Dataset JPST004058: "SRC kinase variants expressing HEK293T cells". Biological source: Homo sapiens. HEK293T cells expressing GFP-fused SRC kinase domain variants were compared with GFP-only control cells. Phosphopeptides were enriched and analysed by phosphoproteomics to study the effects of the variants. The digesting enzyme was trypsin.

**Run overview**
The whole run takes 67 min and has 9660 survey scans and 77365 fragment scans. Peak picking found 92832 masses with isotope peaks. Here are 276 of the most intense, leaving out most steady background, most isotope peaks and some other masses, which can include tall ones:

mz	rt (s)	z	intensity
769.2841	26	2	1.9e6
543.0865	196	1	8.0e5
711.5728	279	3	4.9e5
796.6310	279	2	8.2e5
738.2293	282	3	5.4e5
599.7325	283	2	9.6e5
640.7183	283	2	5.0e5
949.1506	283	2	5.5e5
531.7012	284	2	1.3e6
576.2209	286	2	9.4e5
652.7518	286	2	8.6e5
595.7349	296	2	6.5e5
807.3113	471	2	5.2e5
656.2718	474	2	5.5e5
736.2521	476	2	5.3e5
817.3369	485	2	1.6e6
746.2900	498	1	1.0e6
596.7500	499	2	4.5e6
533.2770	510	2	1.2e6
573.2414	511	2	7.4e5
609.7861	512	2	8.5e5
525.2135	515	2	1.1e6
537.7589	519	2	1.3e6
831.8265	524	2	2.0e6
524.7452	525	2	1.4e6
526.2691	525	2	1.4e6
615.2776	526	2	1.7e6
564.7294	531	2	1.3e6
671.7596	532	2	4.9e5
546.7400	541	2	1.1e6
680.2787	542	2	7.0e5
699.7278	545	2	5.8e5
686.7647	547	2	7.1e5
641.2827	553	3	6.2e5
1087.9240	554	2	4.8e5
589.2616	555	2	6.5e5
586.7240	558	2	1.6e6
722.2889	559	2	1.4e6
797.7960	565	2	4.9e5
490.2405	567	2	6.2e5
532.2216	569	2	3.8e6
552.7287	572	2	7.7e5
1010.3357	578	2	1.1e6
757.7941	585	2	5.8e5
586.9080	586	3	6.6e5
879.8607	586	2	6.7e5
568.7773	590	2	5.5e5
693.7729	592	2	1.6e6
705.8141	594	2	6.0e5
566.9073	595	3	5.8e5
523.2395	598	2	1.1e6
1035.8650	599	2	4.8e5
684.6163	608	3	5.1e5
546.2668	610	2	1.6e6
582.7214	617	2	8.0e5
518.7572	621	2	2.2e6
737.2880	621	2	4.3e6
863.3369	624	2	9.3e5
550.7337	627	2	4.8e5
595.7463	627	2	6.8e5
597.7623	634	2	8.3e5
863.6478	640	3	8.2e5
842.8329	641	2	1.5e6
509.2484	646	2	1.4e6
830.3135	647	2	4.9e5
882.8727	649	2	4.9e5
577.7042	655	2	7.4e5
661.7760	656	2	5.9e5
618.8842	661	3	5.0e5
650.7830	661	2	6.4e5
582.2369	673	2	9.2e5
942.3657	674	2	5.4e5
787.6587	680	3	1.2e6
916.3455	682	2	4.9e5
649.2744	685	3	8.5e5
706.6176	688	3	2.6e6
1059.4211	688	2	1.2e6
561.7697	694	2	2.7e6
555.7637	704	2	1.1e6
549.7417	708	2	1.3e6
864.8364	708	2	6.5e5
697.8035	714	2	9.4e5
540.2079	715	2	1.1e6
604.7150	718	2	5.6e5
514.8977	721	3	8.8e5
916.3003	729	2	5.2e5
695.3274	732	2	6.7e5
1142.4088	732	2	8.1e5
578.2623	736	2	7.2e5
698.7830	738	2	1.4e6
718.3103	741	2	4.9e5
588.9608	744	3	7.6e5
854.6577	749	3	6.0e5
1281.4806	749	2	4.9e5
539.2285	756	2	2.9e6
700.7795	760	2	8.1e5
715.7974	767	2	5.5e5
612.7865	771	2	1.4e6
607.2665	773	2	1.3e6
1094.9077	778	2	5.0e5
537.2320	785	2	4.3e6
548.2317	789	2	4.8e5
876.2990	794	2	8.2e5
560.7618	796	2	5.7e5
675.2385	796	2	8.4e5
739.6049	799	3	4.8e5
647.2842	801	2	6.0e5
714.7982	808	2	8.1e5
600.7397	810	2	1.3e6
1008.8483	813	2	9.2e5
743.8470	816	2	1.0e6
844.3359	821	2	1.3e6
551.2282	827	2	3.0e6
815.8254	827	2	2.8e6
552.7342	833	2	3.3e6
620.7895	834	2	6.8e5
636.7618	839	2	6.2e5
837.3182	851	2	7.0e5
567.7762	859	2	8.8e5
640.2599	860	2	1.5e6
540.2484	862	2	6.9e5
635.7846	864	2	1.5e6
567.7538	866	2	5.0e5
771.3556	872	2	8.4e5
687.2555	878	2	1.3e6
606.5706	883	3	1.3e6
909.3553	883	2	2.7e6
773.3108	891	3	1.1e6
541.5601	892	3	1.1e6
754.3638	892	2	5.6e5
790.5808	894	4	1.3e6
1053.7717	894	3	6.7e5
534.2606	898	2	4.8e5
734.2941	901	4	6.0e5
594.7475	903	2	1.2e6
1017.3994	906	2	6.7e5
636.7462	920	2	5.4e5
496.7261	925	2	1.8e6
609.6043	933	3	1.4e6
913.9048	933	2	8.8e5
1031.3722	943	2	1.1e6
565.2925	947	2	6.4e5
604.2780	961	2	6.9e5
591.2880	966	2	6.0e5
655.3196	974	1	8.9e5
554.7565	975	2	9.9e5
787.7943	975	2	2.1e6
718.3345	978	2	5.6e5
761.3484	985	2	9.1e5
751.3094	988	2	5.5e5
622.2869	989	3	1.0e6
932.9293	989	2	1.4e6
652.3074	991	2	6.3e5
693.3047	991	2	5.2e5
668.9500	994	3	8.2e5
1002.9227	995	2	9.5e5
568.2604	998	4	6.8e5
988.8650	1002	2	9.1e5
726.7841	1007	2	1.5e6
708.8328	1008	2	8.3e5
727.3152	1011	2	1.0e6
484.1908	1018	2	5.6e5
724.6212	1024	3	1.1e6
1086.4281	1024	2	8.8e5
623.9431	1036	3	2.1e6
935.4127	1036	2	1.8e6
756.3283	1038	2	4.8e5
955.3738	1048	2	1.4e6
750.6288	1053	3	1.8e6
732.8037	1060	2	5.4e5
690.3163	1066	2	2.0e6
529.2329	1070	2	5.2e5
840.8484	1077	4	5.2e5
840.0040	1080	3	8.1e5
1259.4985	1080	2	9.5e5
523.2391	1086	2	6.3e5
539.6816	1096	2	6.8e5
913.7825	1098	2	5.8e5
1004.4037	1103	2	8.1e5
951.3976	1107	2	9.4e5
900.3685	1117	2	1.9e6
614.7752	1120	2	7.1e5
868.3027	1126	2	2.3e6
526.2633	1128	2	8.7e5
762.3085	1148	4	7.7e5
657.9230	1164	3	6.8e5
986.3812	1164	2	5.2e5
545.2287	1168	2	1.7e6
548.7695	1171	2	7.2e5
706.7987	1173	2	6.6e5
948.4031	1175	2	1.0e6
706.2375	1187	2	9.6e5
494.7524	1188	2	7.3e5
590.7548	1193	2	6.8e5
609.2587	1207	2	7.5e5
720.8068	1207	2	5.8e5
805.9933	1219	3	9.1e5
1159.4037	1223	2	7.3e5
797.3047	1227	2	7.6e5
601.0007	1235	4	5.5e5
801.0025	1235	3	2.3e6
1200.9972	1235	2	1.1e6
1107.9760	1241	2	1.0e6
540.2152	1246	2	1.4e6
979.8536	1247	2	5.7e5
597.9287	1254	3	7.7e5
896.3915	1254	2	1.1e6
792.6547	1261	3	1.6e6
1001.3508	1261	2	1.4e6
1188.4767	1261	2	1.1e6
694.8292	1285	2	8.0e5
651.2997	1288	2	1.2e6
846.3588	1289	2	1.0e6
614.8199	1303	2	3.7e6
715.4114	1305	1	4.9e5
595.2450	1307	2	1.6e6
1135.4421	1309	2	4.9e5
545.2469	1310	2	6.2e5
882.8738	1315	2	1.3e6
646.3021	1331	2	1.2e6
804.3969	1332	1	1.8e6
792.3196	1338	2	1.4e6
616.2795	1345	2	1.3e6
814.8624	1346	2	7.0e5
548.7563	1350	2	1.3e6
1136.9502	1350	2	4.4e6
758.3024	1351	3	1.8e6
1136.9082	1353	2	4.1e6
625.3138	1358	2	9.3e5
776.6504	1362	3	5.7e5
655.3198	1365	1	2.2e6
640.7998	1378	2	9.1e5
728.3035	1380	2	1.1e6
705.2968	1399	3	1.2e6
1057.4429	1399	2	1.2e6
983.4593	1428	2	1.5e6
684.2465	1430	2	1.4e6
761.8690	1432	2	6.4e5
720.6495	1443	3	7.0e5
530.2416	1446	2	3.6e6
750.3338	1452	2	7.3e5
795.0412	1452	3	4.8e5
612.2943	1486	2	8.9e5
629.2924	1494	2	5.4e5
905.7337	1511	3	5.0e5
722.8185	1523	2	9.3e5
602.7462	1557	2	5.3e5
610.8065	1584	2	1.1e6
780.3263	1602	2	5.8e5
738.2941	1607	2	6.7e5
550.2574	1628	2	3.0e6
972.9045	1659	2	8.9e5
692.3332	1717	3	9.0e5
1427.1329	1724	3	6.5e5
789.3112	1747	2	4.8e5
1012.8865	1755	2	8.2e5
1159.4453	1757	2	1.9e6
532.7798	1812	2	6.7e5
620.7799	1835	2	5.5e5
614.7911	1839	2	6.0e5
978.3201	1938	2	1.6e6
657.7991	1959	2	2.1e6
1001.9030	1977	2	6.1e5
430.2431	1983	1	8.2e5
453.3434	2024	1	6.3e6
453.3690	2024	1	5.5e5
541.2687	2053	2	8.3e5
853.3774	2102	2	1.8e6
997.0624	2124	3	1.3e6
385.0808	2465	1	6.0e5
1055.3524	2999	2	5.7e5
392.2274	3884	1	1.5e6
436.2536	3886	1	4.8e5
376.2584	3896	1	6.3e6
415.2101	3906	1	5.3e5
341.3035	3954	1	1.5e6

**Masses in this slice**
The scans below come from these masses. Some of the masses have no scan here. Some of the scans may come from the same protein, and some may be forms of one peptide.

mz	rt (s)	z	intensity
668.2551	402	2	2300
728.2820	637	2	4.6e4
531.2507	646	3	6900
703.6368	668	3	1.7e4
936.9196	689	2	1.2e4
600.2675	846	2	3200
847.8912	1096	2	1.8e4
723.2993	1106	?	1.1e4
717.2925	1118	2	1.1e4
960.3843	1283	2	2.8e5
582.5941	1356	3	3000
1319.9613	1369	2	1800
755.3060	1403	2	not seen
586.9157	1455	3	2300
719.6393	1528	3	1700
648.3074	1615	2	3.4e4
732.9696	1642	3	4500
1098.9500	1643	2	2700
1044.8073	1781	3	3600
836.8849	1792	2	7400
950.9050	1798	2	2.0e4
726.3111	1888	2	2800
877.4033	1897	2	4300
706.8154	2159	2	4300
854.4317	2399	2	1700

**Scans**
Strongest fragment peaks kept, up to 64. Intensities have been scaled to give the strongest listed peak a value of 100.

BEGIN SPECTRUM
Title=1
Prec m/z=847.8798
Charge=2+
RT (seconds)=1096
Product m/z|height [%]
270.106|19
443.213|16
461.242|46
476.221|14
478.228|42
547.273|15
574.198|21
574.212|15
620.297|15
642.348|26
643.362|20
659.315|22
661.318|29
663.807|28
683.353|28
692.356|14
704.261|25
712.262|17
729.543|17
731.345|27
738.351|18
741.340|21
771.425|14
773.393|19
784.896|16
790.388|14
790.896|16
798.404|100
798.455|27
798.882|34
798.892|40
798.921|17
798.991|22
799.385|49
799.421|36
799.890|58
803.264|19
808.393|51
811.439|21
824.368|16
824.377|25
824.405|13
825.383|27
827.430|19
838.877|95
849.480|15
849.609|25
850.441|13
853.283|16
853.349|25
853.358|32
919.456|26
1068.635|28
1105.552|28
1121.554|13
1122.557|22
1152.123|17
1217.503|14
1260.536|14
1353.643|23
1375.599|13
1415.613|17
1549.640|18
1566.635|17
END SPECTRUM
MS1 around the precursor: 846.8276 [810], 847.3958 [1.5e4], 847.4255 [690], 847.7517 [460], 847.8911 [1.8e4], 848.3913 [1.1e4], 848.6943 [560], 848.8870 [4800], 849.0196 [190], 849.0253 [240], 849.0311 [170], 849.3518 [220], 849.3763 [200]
Annotated peaks: y5+ 547.273; y6+ 661.318; y7+ 824.377; y10+ 1121.554; y12+ 1375.599; b4+ 574.198; y4-NH3+ 443.213; b4-H3PO4+ 476.221; b7-H3PO4+ 773.393; b7-H2O+ 853.358; b10-H2O+ 1217.503; b12-H2O+ 1415.613; precursor-H3PO4++ 798.882; precursor-H2O++ 838.877; internal PTVY 461.242; internal TVYN 478.228; y7+ isotope 825.383
Proposed peptide: YRSS[Phospho]PTVYNSPTDK (70%) / YRS[Phospho]SPTVYNSPTDK (20%)
Positional isomers that this scan does not fully resolve.
Protein: Transmembrane protein 209 (TMEM209, Q96SK2)

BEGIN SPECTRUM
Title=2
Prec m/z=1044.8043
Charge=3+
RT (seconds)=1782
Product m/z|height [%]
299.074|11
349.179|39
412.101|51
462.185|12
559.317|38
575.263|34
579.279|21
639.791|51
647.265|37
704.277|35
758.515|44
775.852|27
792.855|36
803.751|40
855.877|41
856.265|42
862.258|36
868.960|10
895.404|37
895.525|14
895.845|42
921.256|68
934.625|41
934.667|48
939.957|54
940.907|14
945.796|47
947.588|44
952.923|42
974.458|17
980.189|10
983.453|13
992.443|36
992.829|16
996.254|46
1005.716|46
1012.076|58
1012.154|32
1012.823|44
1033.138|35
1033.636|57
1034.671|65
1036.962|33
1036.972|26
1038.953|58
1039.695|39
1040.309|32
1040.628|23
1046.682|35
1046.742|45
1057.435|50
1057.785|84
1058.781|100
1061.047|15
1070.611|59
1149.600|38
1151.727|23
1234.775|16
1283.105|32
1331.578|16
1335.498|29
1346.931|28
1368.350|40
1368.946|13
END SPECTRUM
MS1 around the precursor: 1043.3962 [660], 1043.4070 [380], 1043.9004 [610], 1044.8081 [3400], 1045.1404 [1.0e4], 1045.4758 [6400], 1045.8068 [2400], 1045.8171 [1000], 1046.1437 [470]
Annotated peaks: y3+ 349.179; y5+ 559.317; y11++ 575.263; y15++ 775.852; y18++ 952.923; y20++ 1036.972; y17-H2O++ 895.404; precursor-H3PO4+++ 1012.154
Proposed peptide: ASVVDPSTESSPAPQEGSEQPAS[Phospho]PASPLSSR (35%) / ASVVDPSTESSPAPQEGSEQPASPAS[Phospho]PLSSR (20%)
Positional isomers that this scan does not fully resolve.
Protein: TBC1 domain family member 9B (TBC1D9B, Q66K14), if the peptide is right

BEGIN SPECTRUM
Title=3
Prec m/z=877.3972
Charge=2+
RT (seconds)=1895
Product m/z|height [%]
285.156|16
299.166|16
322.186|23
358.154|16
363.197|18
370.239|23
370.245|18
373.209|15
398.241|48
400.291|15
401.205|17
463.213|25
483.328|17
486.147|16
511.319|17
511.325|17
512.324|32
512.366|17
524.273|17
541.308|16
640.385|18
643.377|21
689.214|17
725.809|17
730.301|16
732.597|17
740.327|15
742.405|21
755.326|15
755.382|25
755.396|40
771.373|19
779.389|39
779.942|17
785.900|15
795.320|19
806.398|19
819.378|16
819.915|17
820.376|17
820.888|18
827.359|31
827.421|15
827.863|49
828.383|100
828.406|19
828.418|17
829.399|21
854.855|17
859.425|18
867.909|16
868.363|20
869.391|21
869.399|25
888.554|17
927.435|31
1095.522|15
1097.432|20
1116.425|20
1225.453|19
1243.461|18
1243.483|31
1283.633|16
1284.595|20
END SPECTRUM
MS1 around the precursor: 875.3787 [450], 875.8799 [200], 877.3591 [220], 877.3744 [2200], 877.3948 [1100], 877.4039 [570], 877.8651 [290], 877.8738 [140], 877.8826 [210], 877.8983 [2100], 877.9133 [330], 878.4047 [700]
Annotated peaks: y7+ 827.359; y11+ 1243.483; b4+ 398.241; b5+ 511.325; b7+ 755.396; y14-NH3++ 755.326; a4+ 370.245; a5+ 483.328; precursor-H3PO4++ 828.406
Proposed peptide: INLGLEDDGVADES[Phospho]VK (30%)
Protein: Centrosomal protein of 97 kDa (CEP97, Q8IW35), if the peptide is right

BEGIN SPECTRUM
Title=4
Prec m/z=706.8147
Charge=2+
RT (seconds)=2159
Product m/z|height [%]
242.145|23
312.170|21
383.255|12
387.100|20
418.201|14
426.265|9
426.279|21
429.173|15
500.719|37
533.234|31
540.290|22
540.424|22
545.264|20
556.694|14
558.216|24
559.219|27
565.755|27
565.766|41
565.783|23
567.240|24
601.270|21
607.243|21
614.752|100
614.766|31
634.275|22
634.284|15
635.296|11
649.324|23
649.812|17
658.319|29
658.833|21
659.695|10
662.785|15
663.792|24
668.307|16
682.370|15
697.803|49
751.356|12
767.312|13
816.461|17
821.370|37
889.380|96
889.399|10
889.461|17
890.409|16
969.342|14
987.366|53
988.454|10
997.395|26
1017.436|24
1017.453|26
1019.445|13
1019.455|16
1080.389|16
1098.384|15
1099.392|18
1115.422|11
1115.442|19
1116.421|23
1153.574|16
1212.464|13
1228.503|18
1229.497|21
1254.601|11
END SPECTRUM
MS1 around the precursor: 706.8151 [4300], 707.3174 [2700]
Annotated peaks: y3+ 418.201; y4+ 533.234; y5+ 634.275; y7+ 987.366; y8+ 1115.422; y8++ 558.216; y9+ 1228.503; y9++ 614.752; b4+ 426.265; y7-H3PO4+ 889.380; y7-H2O+ 969.342; y8-H3PO4+ 1017.436; y8-NH3+ 1098.384; y9-H3PO4++ 565.766; y10-NH3++ 662.785; precursor-H2O++ 697.803; y8-NH3+ isotope 1099.392; y9+ isotope 1229.497
Proposed peptide: AILQS[Phospho]WTDNER (90%) / AILQSWT[Phospho]DNER (10%)
Positional isomers that this scan does not fully resolve.
Protein: 5-azacytidine-induced protein 2 (AZI2, Q9H6S1)

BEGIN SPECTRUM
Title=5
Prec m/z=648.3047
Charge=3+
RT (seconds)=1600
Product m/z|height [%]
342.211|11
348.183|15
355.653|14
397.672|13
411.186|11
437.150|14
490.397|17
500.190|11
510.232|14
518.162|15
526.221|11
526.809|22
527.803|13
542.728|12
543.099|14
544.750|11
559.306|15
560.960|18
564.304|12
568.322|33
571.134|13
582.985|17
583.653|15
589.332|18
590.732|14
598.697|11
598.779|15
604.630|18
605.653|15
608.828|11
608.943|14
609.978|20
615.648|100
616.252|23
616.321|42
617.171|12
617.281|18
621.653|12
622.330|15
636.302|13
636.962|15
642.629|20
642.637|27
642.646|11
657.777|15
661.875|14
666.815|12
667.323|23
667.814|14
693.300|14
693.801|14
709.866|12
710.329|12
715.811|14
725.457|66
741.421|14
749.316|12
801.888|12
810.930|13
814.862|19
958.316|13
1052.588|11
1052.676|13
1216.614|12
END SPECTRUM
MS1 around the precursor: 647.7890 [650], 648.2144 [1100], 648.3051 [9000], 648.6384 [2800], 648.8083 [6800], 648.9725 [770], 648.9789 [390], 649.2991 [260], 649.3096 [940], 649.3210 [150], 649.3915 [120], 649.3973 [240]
Annotated peaks: y7+ 725.457; y10+ 1052.588; y10++ 526.809; y13++ 709.866; b6++ 355.653; b12++ 715.811; b14++ 814.862; y11-H3PO4++ 568.322; b7-H2O++ 437.150; b11-H3PO4++ 617.281; b12-H3PO4++ 666.815; precursor-H3PO4+++ 615.648; precursor-NH3+++ 642.629
Proposed peptide: NRSS[Phospho]GKT[Phospho]PETLVPTAPK (50%) / NRS[Phospho]SGKT[Phospho]PETLVPTAPK (40%)
Positional isomers that this scan does not fully resolve.
Protein: Mediator of DNA damage checkpoint protein 1 (MDC1, Q14676)

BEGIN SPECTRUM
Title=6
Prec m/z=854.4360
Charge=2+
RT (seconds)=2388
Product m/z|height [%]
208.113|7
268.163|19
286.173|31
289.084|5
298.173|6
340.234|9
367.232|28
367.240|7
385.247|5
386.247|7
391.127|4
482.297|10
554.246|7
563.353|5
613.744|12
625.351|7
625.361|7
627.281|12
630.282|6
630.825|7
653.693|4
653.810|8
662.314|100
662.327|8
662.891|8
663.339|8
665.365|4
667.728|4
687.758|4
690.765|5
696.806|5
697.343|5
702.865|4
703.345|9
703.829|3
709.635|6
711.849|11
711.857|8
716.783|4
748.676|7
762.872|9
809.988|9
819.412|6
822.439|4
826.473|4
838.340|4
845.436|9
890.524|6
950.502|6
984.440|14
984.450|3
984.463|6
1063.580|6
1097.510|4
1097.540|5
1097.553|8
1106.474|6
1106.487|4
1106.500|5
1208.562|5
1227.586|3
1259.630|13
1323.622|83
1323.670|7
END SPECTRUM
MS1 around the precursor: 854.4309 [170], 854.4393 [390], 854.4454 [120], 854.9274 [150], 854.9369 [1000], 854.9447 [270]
Annotated peaks: y5+ 627.281; y8+ 984.450; y9+ 1097.540; y11+ 1323.622; y11++ 662.314; y12++ 711.849; b3+ 286.173; b4+ 385.247; b5+ 482.297; y10-H2O+ 1208.562; y11-CH4SO+ 1259.630; y11-NH3++ 653.810; y12-NH3++ 703.345; b3-H2O+ 268.163; b4-H2O+ 367.232; b10-H2O+ 1063.580; precursor-CH4SO++ 822.439; precursor-H2O++ 845.436
Proposed peptide: ALTVPELTQQM[Oxidation]FDAK (45%) / ALTVPELTQQMFDSK (35%)
More than one sequence is compatible with the scan.
Protein: Tubulin beta-4B chain (TUBB4B, P68371) (or a close relative), if the peptide is right

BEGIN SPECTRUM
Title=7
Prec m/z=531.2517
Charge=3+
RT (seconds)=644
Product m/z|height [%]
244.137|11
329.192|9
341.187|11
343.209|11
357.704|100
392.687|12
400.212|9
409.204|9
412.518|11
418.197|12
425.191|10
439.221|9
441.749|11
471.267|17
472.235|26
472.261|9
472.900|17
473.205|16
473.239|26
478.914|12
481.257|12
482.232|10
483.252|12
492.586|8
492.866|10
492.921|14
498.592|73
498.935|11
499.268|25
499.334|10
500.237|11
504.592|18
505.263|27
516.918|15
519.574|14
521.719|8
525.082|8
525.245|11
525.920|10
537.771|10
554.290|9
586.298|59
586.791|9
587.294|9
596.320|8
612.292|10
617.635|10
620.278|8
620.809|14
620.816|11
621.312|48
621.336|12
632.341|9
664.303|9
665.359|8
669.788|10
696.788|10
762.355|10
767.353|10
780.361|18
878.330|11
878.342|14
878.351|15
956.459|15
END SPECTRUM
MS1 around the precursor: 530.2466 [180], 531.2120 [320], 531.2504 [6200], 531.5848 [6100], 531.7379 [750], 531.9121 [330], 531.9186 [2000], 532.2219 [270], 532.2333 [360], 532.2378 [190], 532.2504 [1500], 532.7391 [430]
Annotated peaks: y5+ 471.267; y7++ 357.704; y11++ 537.771; y12++ 586.298; y13++ 669.788; b8+ 878.342; y10-NH3+ 956.459; y13-H3PO4++ 620.809; b8-H3PO4+ 780.361; precursor-H3PO4+++ 498.592; precursor-H2O+++ 525.245
Proposed peptide: RPS[Phospho]PTSGDSRPAAGR (90%)
Protein: RNA exonuclease 1 homolog (REXO1, Q8N1G1)

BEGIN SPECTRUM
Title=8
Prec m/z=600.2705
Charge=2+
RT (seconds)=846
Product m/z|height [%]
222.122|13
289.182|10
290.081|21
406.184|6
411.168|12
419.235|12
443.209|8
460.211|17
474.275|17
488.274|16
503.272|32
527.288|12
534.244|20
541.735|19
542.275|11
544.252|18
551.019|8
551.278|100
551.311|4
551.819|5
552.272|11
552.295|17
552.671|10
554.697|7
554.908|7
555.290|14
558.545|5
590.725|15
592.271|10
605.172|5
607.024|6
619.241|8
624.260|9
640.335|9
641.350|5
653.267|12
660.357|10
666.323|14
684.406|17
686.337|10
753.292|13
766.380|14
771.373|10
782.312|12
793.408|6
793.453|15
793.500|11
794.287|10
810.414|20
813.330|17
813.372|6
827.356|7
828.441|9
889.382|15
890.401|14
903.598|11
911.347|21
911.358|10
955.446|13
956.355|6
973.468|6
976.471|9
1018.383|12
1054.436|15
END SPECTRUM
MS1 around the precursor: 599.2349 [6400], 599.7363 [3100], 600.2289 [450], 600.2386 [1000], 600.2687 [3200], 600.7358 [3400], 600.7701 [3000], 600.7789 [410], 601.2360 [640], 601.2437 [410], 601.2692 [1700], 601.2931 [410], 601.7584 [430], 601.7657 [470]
Annotated peaks: y6+ 660.357; y7+ 827.356; b5+ 653.267; b6+ 782.312; b7+ 911.347; b5-H3PO4+ 555.290; b7-H3PO4+ 813.372; b9-H3PO4+ 955.446; precursor-H3PO4++ 551.278
Proposed peptide: SRES[Phospho]LEEAAK (70%) / S[Phospho]RESLEEAAK (30%)
Positional isomers that this scan does not fully resolve.
Protein: Transcription factor 7-like 2 (TCF7L2, Q9NQB0)

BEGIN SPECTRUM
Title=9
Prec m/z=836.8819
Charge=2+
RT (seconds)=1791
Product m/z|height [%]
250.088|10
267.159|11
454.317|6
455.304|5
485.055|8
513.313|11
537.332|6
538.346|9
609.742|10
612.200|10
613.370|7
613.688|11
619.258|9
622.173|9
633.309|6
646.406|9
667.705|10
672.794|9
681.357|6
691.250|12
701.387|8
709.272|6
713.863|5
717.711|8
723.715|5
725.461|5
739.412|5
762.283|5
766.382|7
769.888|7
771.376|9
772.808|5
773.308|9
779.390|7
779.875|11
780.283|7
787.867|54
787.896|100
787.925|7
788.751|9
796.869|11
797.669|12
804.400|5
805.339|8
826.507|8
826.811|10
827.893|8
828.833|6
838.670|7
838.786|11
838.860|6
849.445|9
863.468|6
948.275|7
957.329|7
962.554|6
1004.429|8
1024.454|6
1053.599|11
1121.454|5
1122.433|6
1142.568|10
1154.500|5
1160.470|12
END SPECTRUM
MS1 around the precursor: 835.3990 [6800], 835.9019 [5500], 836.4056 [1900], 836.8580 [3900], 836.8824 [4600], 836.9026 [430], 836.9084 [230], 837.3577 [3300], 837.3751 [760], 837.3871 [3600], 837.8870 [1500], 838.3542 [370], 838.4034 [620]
Annotated peaks: y5+ 513.313; y7+ 725.461; y8+ 826.507; y12++ 681.357; b10+ 1160.470; precursor-H3PO4++ 787.896; precursor-H2O++ 827.893
Proposed peptide: S[Phospho]SGKT[Phospho]PETLVPTAPK (80%) / SS[Phospho]GKT[Phospho]PETLVPTAPK (5%)
Positional isomers that this scan does not fully resolve.
Protein: Mediator of DNA damage checkpoint protein 1 (MDC1, Q14676)

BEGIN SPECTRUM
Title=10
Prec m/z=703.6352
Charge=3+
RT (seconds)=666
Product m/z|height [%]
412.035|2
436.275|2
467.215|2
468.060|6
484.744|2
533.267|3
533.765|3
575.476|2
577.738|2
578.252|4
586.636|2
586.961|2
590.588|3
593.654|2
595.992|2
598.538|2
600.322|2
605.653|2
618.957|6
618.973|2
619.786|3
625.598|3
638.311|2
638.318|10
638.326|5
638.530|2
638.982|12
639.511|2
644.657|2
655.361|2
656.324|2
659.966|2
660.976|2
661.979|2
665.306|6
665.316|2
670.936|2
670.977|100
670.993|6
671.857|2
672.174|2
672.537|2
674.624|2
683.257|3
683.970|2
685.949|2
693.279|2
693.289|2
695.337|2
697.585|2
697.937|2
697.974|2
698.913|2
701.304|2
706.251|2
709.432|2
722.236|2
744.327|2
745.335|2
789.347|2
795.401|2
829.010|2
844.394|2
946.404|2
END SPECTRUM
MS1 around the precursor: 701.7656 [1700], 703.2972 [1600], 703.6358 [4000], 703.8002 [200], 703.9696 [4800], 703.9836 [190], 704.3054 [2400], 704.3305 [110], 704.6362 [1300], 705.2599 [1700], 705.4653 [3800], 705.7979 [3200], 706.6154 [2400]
Annotated peaks: no ion series assigned
Proposed peptide: unassigned

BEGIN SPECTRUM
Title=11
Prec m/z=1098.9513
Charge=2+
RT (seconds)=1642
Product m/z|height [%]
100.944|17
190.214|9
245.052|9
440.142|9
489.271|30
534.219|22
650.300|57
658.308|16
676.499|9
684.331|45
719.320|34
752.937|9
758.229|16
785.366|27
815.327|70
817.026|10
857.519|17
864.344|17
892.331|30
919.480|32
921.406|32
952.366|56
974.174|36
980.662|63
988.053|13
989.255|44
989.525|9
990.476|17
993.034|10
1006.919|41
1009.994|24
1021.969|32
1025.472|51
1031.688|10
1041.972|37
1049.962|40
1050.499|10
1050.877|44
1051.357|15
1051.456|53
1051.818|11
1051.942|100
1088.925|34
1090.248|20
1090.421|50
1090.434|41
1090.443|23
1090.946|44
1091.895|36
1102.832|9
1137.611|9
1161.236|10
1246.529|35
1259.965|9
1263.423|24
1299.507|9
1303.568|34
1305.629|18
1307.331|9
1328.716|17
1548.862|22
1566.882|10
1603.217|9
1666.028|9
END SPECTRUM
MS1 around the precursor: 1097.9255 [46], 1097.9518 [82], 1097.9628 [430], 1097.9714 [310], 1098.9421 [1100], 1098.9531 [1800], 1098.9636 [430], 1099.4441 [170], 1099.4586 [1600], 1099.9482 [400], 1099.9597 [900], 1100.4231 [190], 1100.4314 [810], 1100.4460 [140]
Annotated peaks: y6+ 785.366; y7+ 952.366; b5+ 534.219; b8+ 864.344; precursor-H3PO4++ 1049.962; precursor-NH3++ 1090.434
Proposed peptide: ADEFADQSPGNLS[Phospho]SSS[Phospho]LRR (20%) / ADEFADQSPGNLS[Phospho]SS[Phospho]SLRR (10%) / ADEFADQSPGNLSSS[Phospho]S[Phospho]LRR (10%) / ADEFADQSPGNLS[Phospho]S[Phospho]SSLRR (10%)
Positional isomers that this scan does not fully resolve.
Protein: Protein aurora borealis (BORA, Q6PGQ7), if the peptide is right

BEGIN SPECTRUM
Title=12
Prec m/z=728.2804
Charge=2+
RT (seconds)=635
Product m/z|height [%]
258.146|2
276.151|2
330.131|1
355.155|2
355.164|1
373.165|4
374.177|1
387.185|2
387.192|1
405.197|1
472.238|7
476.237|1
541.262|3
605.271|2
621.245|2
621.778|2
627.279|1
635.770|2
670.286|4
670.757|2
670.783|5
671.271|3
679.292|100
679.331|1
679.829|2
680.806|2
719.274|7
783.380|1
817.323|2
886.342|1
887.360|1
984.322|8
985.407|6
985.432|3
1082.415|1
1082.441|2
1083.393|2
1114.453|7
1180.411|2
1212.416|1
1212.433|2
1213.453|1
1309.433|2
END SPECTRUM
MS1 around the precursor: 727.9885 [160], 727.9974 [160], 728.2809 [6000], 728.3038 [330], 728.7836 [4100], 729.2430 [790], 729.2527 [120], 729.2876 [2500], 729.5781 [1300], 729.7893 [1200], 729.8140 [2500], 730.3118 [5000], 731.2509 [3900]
Annotated peaks: y7+ 984.322; y8+ 1083.393; b4+ 373.165; b5+ 472.238; b11+ 1309.433; y7-H3PO4+ 886.342; y8-H3PO4+ 985.407; y11-H3PO4++ 635.770; b4-H2O+ 355.164; precursor-H3PO4++ 679.292; precursor-H2O++ 719.274
Proposed peptide: SSPTVY[Phospho]NS[Phospho]PTDK (20%) / SSPTVYNS[Phospho]PT[Phospho]DK (5%)
Positional isomers that this scan does not fully resolve.
Protein: Transmembrane protein 209 (TMEM209, Q96SK2), if the peptide is right

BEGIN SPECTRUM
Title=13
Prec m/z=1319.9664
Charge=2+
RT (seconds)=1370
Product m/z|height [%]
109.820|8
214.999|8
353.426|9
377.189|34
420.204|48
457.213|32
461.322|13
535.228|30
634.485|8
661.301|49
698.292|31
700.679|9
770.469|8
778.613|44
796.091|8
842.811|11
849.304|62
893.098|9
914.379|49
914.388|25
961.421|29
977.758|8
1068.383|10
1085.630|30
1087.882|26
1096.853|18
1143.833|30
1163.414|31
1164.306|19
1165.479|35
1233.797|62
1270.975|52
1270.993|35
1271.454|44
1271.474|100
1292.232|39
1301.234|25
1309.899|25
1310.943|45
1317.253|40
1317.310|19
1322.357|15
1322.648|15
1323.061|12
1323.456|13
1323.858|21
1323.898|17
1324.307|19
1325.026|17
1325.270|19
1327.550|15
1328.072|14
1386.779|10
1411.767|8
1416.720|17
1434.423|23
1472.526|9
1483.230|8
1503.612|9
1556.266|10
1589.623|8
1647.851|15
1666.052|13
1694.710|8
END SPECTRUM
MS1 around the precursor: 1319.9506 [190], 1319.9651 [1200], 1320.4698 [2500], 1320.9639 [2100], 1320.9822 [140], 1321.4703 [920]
Annotated peaks: y4+ 420.204; y5+ 535.228; y6+ 698.292; y8+ 914.379; y12+ 1434.423; b8+ 961.421; precursor-H3PO4++ 1270.975; precursor-H2O++ 1310.943; precursor-H3PO4++ isotope 1271.474
Proposed peptide: KETWDTAEEDS[Phospho]GT[Phospho]DSEYDESGK (70%) / KETWDTAEEDS[Phospho]GTDS[Phospho]EYDESGK (10%) / KETWDTAEEDSGT[Phospho]DS[Phospho]EYDESGK (10%)
Positional isomers that this scan does not fully resolve.
Protein: Ubiquitin carboxyl-terminal hydrolase 47 (USP47, Q96K76)

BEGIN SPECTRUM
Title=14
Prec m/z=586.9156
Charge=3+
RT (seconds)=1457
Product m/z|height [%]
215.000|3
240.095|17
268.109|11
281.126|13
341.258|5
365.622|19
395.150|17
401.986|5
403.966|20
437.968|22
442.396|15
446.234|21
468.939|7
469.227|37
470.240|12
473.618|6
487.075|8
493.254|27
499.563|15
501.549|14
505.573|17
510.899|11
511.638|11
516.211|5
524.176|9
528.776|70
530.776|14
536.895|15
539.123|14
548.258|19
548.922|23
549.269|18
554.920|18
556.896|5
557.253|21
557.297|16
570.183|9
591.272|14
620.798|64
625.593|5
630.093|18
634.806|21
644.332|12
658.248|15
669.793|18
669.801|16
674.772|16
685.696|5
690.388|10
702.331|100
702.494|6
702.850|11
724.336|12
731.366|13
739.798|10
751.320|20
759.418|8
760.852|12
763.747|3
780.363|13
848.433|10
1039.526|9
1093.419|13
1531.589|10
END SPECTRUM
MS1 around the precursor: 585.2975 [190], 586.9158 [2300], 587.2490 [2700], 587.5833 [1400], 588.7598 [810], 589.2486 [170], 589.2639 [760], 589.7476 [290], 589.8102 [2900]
Annotated peaks: y6+ 759.418; y8++ 493.254; y9++ 528.776; y11++ 669.793; y12++ 751.320; y9-NH3+ 1039.526; y11-H3PO4++ 620.798; y12-H3PO4++ 702.331; b2-H2O+ 240.095; internal PEEI 469.227
Proposed peptide: EQYS[Phospho]DAPEEIRDAR (90%)
Protein: Neuroguidin (NGDN, Q8NEJ9)

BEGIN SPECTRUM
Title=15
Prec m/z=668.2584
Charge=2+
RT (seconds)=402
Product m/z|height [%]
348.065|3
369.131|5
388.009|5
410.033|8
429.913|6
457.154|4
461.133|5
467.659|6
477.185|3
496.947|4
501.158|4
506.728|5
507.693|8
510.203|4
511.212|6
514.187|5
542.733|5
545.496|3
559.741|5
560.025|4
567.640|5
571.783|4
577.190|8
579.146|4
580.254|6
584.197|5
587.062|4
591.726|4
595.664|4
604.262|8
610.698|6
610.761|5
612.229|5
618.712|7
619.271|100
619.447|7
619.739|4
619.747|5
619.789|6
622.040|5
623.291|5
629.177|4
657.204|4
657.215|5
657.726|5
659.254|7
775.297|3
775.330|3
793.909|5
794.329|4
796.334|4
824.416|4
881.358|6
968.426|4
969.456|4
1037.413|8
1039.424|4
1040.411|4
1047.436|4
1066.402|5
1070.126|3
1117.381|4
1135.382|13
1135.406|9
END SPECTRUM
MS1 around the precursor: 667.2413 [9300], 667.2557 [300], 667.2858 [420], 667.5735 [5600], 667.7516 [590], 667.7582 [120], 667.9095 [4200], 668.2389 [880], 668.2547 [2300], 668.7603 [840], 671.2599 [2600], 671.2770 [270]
Annotated peaks: no ion series assigned
Proposed peptide: unidentified

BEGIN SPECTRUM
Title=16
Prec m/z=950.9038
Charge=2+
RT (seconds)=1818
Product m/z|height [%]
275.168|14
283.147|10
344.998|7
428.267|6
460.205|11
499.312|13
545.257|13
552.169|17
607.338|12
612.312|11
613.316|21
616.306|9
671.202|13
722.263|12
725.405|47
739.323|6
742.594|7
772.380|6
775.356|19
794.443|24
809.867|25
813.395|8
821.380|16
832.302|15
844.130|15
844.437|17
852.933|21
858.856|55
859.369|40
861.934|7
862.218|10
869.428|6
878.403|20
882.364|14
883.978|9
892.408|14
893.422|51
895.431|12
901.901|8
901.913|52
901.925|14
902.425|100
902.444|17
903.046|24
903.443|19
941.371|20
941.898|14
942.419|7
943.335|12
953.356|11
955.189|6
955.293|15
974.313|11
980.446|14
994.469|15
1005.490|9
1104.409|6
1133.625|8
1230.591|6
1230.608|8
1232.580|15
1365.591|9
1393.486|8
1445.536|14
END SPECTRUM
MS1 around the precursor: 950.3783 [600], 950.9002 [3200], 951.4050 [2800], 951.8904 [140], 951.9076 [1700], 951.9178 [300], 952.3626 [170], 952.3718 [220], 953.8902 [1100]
Annotated peaks: y3+ 428.267; y4+ 499.312; y6+ 725.405; y7+ 892.408; y8+ 1005.490; y10+ 1230.591; y13++ 775.356; y14++ 858.856; b6+ 671.202; y14-H3PO4++ 809.867; precursor-H3PO4++ 901.913; precursor-H2O++ 941.898
Proposed peptide: SPS[Phospho]FGDPQLS[Phospho]PEARPR (80%) / S[Phospho]PSFGDPQLS[Phospho]PEARPR (20%)
Positional isomers that this scan does not fully resolve.
Protein: a variant or close relative of Supervillin (SVIL, O95425)

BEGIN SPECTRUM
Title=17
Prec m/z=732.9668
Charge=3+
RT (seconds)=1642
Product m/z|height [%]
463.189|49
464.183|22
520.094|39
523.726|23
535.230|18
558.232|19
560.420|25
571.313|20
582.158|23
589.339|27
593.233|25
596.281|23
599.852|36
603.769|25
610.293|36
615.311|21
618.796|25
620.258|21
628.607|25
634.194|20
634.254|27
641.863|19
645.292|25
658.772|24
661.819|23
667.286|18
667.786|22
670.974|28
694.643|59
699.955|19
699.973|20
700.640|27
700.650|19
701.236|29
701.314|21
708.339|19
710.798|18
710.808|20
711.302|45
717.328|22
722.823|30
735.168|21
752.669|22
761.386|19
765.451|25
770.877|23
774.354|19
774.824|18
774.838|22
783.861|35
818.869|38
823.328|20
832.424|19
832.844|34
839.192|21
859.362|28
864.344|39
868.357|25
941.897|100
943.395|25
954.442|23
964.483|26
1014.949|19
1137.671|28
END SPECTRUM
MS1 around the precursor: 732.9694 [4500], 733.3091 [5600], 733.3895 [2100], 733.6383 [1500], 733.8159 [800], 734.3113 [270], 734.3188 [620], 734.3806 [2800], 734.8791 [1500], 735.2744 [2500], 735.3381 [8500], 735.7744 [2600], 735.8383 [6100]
Annotated peaks: y11++ 667.286; y12++ 710.798; y13++ 774.838; b4+ 463.189; b8+ 864.344; y11-NH3++ 658.772; y12-H3PO4++ 661.819; y14-H2O++ 823.328; y15-H3PO4++ 818.869; y15-NH3++ 859.362; b9-H2O+ 943.395; y11++ isotope 667.786
Proposed peptide: ADEFADQSPGNLS[Phospho]SSS[Phospho]LRR (10%) / ADEFADQSPGNLS[Phospho]SS[Phospho]SLRR (10%) / ADEFADQSPGNLS[Phospho]S[Phospho]SSLRR (10%) / ADEFADQSPGNLSSS[Phospho]S[Phospho]LRR (10%)
Positional isomers that this scan does not fully resolve.
Protein: Protein aurora borealis (BORA, Q6PGQ7), if the peptide is right

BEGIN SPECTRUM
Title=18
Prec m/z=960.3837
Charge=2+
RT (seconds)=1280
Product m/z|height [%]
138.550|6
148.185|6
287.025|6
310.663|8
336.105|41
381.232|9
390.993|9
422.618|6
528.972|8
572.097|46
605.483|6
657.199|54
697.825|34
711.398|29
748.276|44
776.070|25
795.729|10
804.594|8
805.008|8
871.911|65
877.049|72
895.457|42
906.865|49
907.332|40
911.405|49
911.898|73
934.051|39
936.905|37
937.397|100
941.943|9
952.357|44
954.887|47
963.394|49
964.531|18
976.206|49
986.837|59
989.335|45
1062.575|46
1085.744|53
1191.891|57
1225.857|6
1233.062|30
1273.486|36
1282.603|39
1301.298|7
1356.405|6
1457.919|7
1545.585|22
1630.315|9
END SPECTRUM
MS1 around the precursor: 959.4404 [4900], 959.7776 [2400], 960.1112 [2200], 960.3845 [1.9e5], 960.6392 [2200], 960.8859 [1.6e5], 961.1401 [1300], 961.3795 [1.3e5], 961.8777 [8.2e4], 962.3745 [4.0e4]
Annotated peaks: no ion series assigned
Proposed peptide: unknown

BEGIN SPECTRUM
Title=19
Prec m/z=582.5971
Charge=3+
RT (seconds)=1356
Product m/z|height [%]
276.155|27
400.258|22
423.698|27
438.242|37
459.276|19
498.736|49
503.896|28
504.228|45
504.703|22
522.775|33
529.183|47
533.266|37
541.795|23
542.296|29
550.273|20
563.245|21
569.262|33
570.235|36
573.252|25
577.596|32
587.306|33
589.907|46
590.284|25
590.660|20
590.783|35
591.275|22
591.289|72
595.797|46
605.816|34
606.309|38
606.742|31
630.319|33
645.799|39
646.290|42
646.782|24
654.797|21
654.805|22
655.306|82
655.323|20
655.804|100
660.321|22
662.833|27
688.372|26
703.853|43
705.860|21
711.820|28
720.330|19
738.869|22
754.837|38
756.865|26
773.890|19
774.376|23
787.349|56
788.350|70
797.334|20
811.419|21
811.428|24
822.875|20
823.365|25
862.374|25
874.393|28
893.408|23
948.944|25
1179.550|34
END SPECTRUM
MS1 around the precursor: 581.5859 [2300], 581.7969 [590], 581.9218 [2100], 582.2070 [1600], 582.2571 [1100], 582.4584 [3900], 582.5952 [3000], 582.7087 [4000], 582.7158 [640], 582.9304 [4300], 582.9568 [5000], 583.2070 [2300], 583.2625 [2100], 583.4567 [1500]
Annotated peaks: no ion series assigned
Proposed peptide: unidentified

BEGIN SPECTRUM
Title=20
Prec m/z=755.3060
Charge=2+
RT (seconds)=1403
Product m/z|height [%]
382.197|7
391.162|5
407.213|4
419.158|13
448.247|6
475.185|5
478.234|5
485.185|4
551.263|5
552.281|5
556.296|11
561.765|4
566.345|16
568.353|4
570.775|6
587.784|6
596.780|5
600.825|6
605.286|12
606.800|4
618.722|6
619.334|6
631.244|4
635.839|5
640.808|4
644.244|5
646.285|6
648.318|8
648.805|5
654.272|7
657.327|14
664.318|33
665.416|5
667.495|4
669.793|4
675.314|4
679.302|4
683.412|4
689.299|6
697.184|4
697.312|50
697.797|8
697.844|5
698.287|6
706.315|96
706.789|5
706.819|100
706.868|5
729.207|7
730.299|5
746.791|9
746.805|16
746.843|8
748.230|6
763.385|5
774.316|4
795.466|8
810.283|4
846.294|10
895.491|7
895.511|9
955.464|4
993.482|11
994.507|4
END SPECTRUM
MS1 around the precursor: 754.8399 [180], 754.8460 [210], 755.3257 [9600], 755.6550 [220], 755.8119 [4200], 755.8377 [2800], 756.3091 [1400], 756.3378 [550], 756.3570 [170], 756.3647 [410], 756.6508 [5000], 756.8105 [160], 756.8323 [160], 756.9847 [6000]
Annotated peaks: y5+ 664.318; y6+ 763.385; y6++ 382.197; y8+ 993.482; y9++ 570.775; y10++ 654.272; y11++ 697.797; b7+ 846.294; y5-H3PO4+ 566.345; y6-H3PO4+ 665.416; y8-H3PO4+ 895.491; y8-H3PO4++ 448.247; y9-H2O++ 561.765; y10-H3PO4++ 605.286; y11-H3PO4++ 648.805; b4-H3PO4+ 419.158; b6-H2O+ 729.207; precursor-H3PO4++ 706.315; precursor-NH3++ 746.791; precursor-H3PO4++ isotope 706.819
Proposed peptide: DSS[Phospho]FTEVPRS[Phospho]PK (95%)
Protein: Supervillin (SVIL, O95425)

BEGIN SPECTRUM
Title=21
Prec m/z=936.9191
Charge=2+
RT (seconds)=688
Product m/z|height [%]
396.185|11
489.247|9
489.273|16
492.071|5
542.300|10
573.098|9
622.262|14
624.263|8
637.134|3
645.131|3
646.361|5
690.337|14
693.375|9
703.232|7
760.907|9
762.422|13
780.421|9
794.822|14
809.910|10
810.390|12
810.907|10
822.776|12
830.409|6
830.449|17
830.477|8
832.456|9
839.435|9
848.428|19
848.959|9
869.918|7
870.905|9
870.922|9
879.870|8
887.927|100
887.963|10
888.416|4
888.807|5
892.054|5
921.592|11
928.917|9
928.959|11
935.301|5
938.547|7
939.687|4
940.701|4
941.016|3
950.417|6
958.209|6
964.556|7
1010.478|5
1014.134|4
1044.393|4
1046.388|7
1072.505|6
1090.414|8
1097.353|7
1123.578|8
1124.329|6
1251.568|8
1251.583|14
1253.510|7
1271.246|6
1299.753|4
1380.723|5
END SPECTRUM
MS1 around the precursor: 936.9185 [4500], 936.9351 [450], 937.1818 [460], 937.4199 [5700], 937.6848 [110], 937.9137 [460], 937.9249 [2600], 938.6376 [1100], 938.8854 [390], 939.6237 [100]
Annotated peaks: y5+ 489.273; y9+ 1010.478; y12+ 1251.568; y13++ 690.337; y16++ 809.910; b6+ 622.262; b10+ 1044.393; b5-H3PO4+ 396.185; precursor-H3PO4++ 887.927
Proposed peptide: SS[Phospho]PAAKPGST[Phospho]PSRPSSAK (40%) / S[Phospho]SPAAKPGST[Phospho]PSRPSSAK (20%) / SS[Phospho]PAAKPGSTPS[Phospho]RPSSAK (10%) / S[Phospho]SPAAKPGSTPS[Phospho]RPSSAK (5%)
Positional isomers that this scan does not fully resolve.
Protein: Microtubule-associated protein RP/EB family member 2 (MAPRE2, Q15555), if the peptide is right

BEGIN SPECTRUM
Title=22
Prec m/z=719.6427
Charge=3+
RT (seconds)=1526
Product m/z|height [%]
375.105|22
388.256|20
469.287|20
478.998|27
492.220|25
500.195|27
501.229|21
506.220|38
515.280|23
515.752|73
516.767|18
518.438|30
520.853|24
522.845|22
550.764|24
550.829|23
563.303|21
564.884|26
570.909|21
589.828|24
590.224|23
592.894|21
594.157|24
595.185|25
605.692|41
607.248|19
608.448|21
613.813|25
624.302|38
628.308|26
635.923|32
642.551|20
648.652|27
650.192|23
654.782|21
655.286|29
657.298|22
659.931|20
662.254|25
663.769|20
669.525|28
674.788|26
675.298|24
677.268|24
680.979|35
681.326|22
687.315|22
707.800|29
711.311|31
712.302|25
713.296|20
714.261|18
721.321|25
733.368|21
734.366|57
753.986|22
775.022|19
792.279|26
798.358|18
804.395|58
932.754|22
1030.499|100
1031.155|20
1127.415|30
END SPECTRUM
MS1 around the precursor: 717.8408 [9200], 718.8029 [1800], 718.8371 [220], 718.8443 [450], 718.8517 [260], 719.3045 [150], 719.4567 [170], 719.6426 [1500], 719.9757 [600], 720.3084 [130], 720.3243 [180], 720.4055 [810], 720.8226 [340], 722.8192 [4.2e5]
Annotated peaks: y6+ 733.368; y7+ 804.395; y9+ 1030.499; y9++ 515.752; y11++ 628.308; b10+ 1127.415; b12++ 677.268
Proposed peptide: KSS[Phospho]PPASS[Phospho]PQPEAPTSSWR (30%) / KSSPPAS[Phospho]S[Phospho]PQPEAPTSSWR (10%) / KS[Phospho]SPPASS[Phospho]PQPEAPTSSWR (10%) / KSS[Phospho]PPAS[Phospho]SPQPEAPTSSWR (5%)
Positional isomers that this scan does not fully resolve.
Protein: Isoform GRK6B of G protein-coupled receptor kinase 6 (GRK6, P43250-2), if the peptide is right

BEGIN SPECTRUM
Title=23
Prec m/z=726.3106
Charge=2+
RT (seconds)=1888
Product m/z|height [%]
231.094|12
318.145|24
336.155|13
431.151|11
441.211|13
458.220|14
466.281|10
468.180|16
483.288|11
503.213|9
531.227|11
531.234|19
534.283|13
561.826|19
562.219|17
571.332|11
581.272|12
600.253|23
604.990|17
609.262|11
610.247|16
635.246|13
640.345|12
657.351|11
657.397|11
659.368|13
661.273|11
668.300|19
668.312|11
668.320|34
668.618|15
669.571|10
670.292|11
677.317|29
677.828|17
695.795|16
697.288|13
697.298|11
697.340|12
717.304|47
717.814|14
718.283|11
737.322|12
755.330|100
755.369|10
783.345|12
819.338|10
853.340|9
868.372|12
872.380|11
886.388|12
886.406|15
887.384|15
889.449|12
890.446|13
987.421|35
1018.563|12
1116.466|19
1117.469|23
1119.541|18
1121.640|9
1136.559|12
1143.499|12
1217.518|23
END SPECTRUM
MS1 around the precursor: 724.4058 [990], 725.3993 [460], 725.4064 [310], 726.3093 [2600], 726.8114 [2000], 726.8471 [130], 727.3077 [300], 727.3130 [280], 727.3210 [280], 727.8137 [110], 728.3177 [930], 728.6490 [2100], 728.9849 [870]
Annotated peaks: y4+ 468.180; y5+ 581.272; y6+ 668.300; y7+ 755.330; y8+ 886.388; y9+ 987.421; y10+ 1116.466; y11+ 1217.518; y11++ 609.262; b3+ 336.155; b6+ 697.288; y5-H3PO4+ 483.288; y7-H3PO4+ 657.351; y7-H2O+ 737.322; y8-H2O+ 868.372; y9-H3PO4+ 889.449; y11-H3PO4+ 1119.541; y11-H2O++ 600.253; b3-H2O+ 318.145; b8-H2O+ 853.340; precursor-H3PO4++ 677.317; precursor-H2O++ 717.304; y9-H3PO4+ isotope 890.446; y10+ isotope 1117.469
Proposed peptide: SFTETMSSLS[Phospho]PGK (99%)
Protein: MYG1 exonuclease (MYG1, Q9HB07)

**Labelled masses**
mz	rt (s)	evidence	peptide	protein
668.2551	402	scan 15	unlabelled	-
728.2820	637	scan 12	SSPTVY[Phospho]NS[Phospho]PTDK (only a guess)	TMEM209, if the peptide is right
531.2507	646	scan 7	RPS[Phospho]PTSGDSRPAAGR	REXO1
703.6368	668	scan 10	unlabelled	-
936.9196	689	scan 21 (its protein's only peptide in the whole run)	SS[Phospho]PAAKPGST[Phospho]PSRPSSAK (only a guess)	MAPRE2, if the peptide is right (rests on one peptide)
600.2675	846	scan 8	SRES[Phospho]LEEAAK (site uncertain)	TCF7L2
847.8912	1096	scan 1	YRSS[Phospho]PTVYNSPTDK (site uncertain)	TMEM209
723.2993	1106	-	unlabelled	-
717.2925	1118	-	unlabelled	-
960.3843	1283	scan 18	unlabelled	-
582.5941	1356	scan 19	unlabelled	-
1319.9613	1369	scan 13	KETWDTAEEDS[Phospho]GT[Phospho]DSEYDESGK (site uncertain)	USP47
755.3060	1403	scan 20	DSS[Phospho]FTEVPRS[Phospho]PK	SVIL
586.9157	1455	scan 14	EQYS[Phospho]DAPEEIRDAR	NGDN
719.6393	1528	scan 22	KSS[Phospho]PPASS[Phospho]PQPEAPTSSWR (only a guess)	GRK6, if the peptide is right
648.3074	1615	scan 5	NRSS[Phospho]GKT[Phospho]PETLVPTAPK (site uncertain)	MDC1
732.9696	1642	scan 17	ADEFADQSPGNLS[Phospho]SSS[Phospho]LRR (only a guess)	BORA, if the peptide is right
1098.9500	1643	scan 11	ADEFADQSPGNLS[Phospho]SSS[Phospho]LRR (only a guess)	BORA, if the peptide is right
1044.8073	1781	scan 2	ASVVDPSTESSPAPQEGSEQPAS[Phospho]PASPLSSR (only a guess)	TBC1D9B, if the peptide is right
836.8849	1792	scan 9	S[Phospho]SGKT[Phospho]PETLVPTAPK (site uncertain)	MDC1
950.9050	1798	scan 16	SPS[Phospho]FGDPQLS[Phospho]PEARPR (site uncertain)	a variant or close relative of SVIL
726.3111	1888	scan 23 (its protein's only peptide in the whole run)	SFTETMSSLS[Phospho]PGK	MYG1 (rests on one peptide)
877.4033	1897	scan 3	INLGLEDDGVADES[Phospho]VK (only a guess)	CEP97, if the peptide is right
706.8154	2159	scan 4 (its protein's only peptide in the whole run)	AILQS[Phospho]WTDNER (site uncertain)	AZI2 (rests on one peptide)
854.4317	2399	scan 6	ALTVPELTQQM[Oxidation]FDAK (only a guess)	TUBB4B (or a close relative), if the peptide is right

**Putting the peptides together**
- Scans 5 and 9: 2 peptides of Mediator of DNA damage checkpoint protein 1 (MDC1, Q14676). These scans cover residues 1397-1413 of its 2089 residues.
- Scans 16 and 20: 2 peptides of Supervillin (SVIL, O95425) or of its close relatives.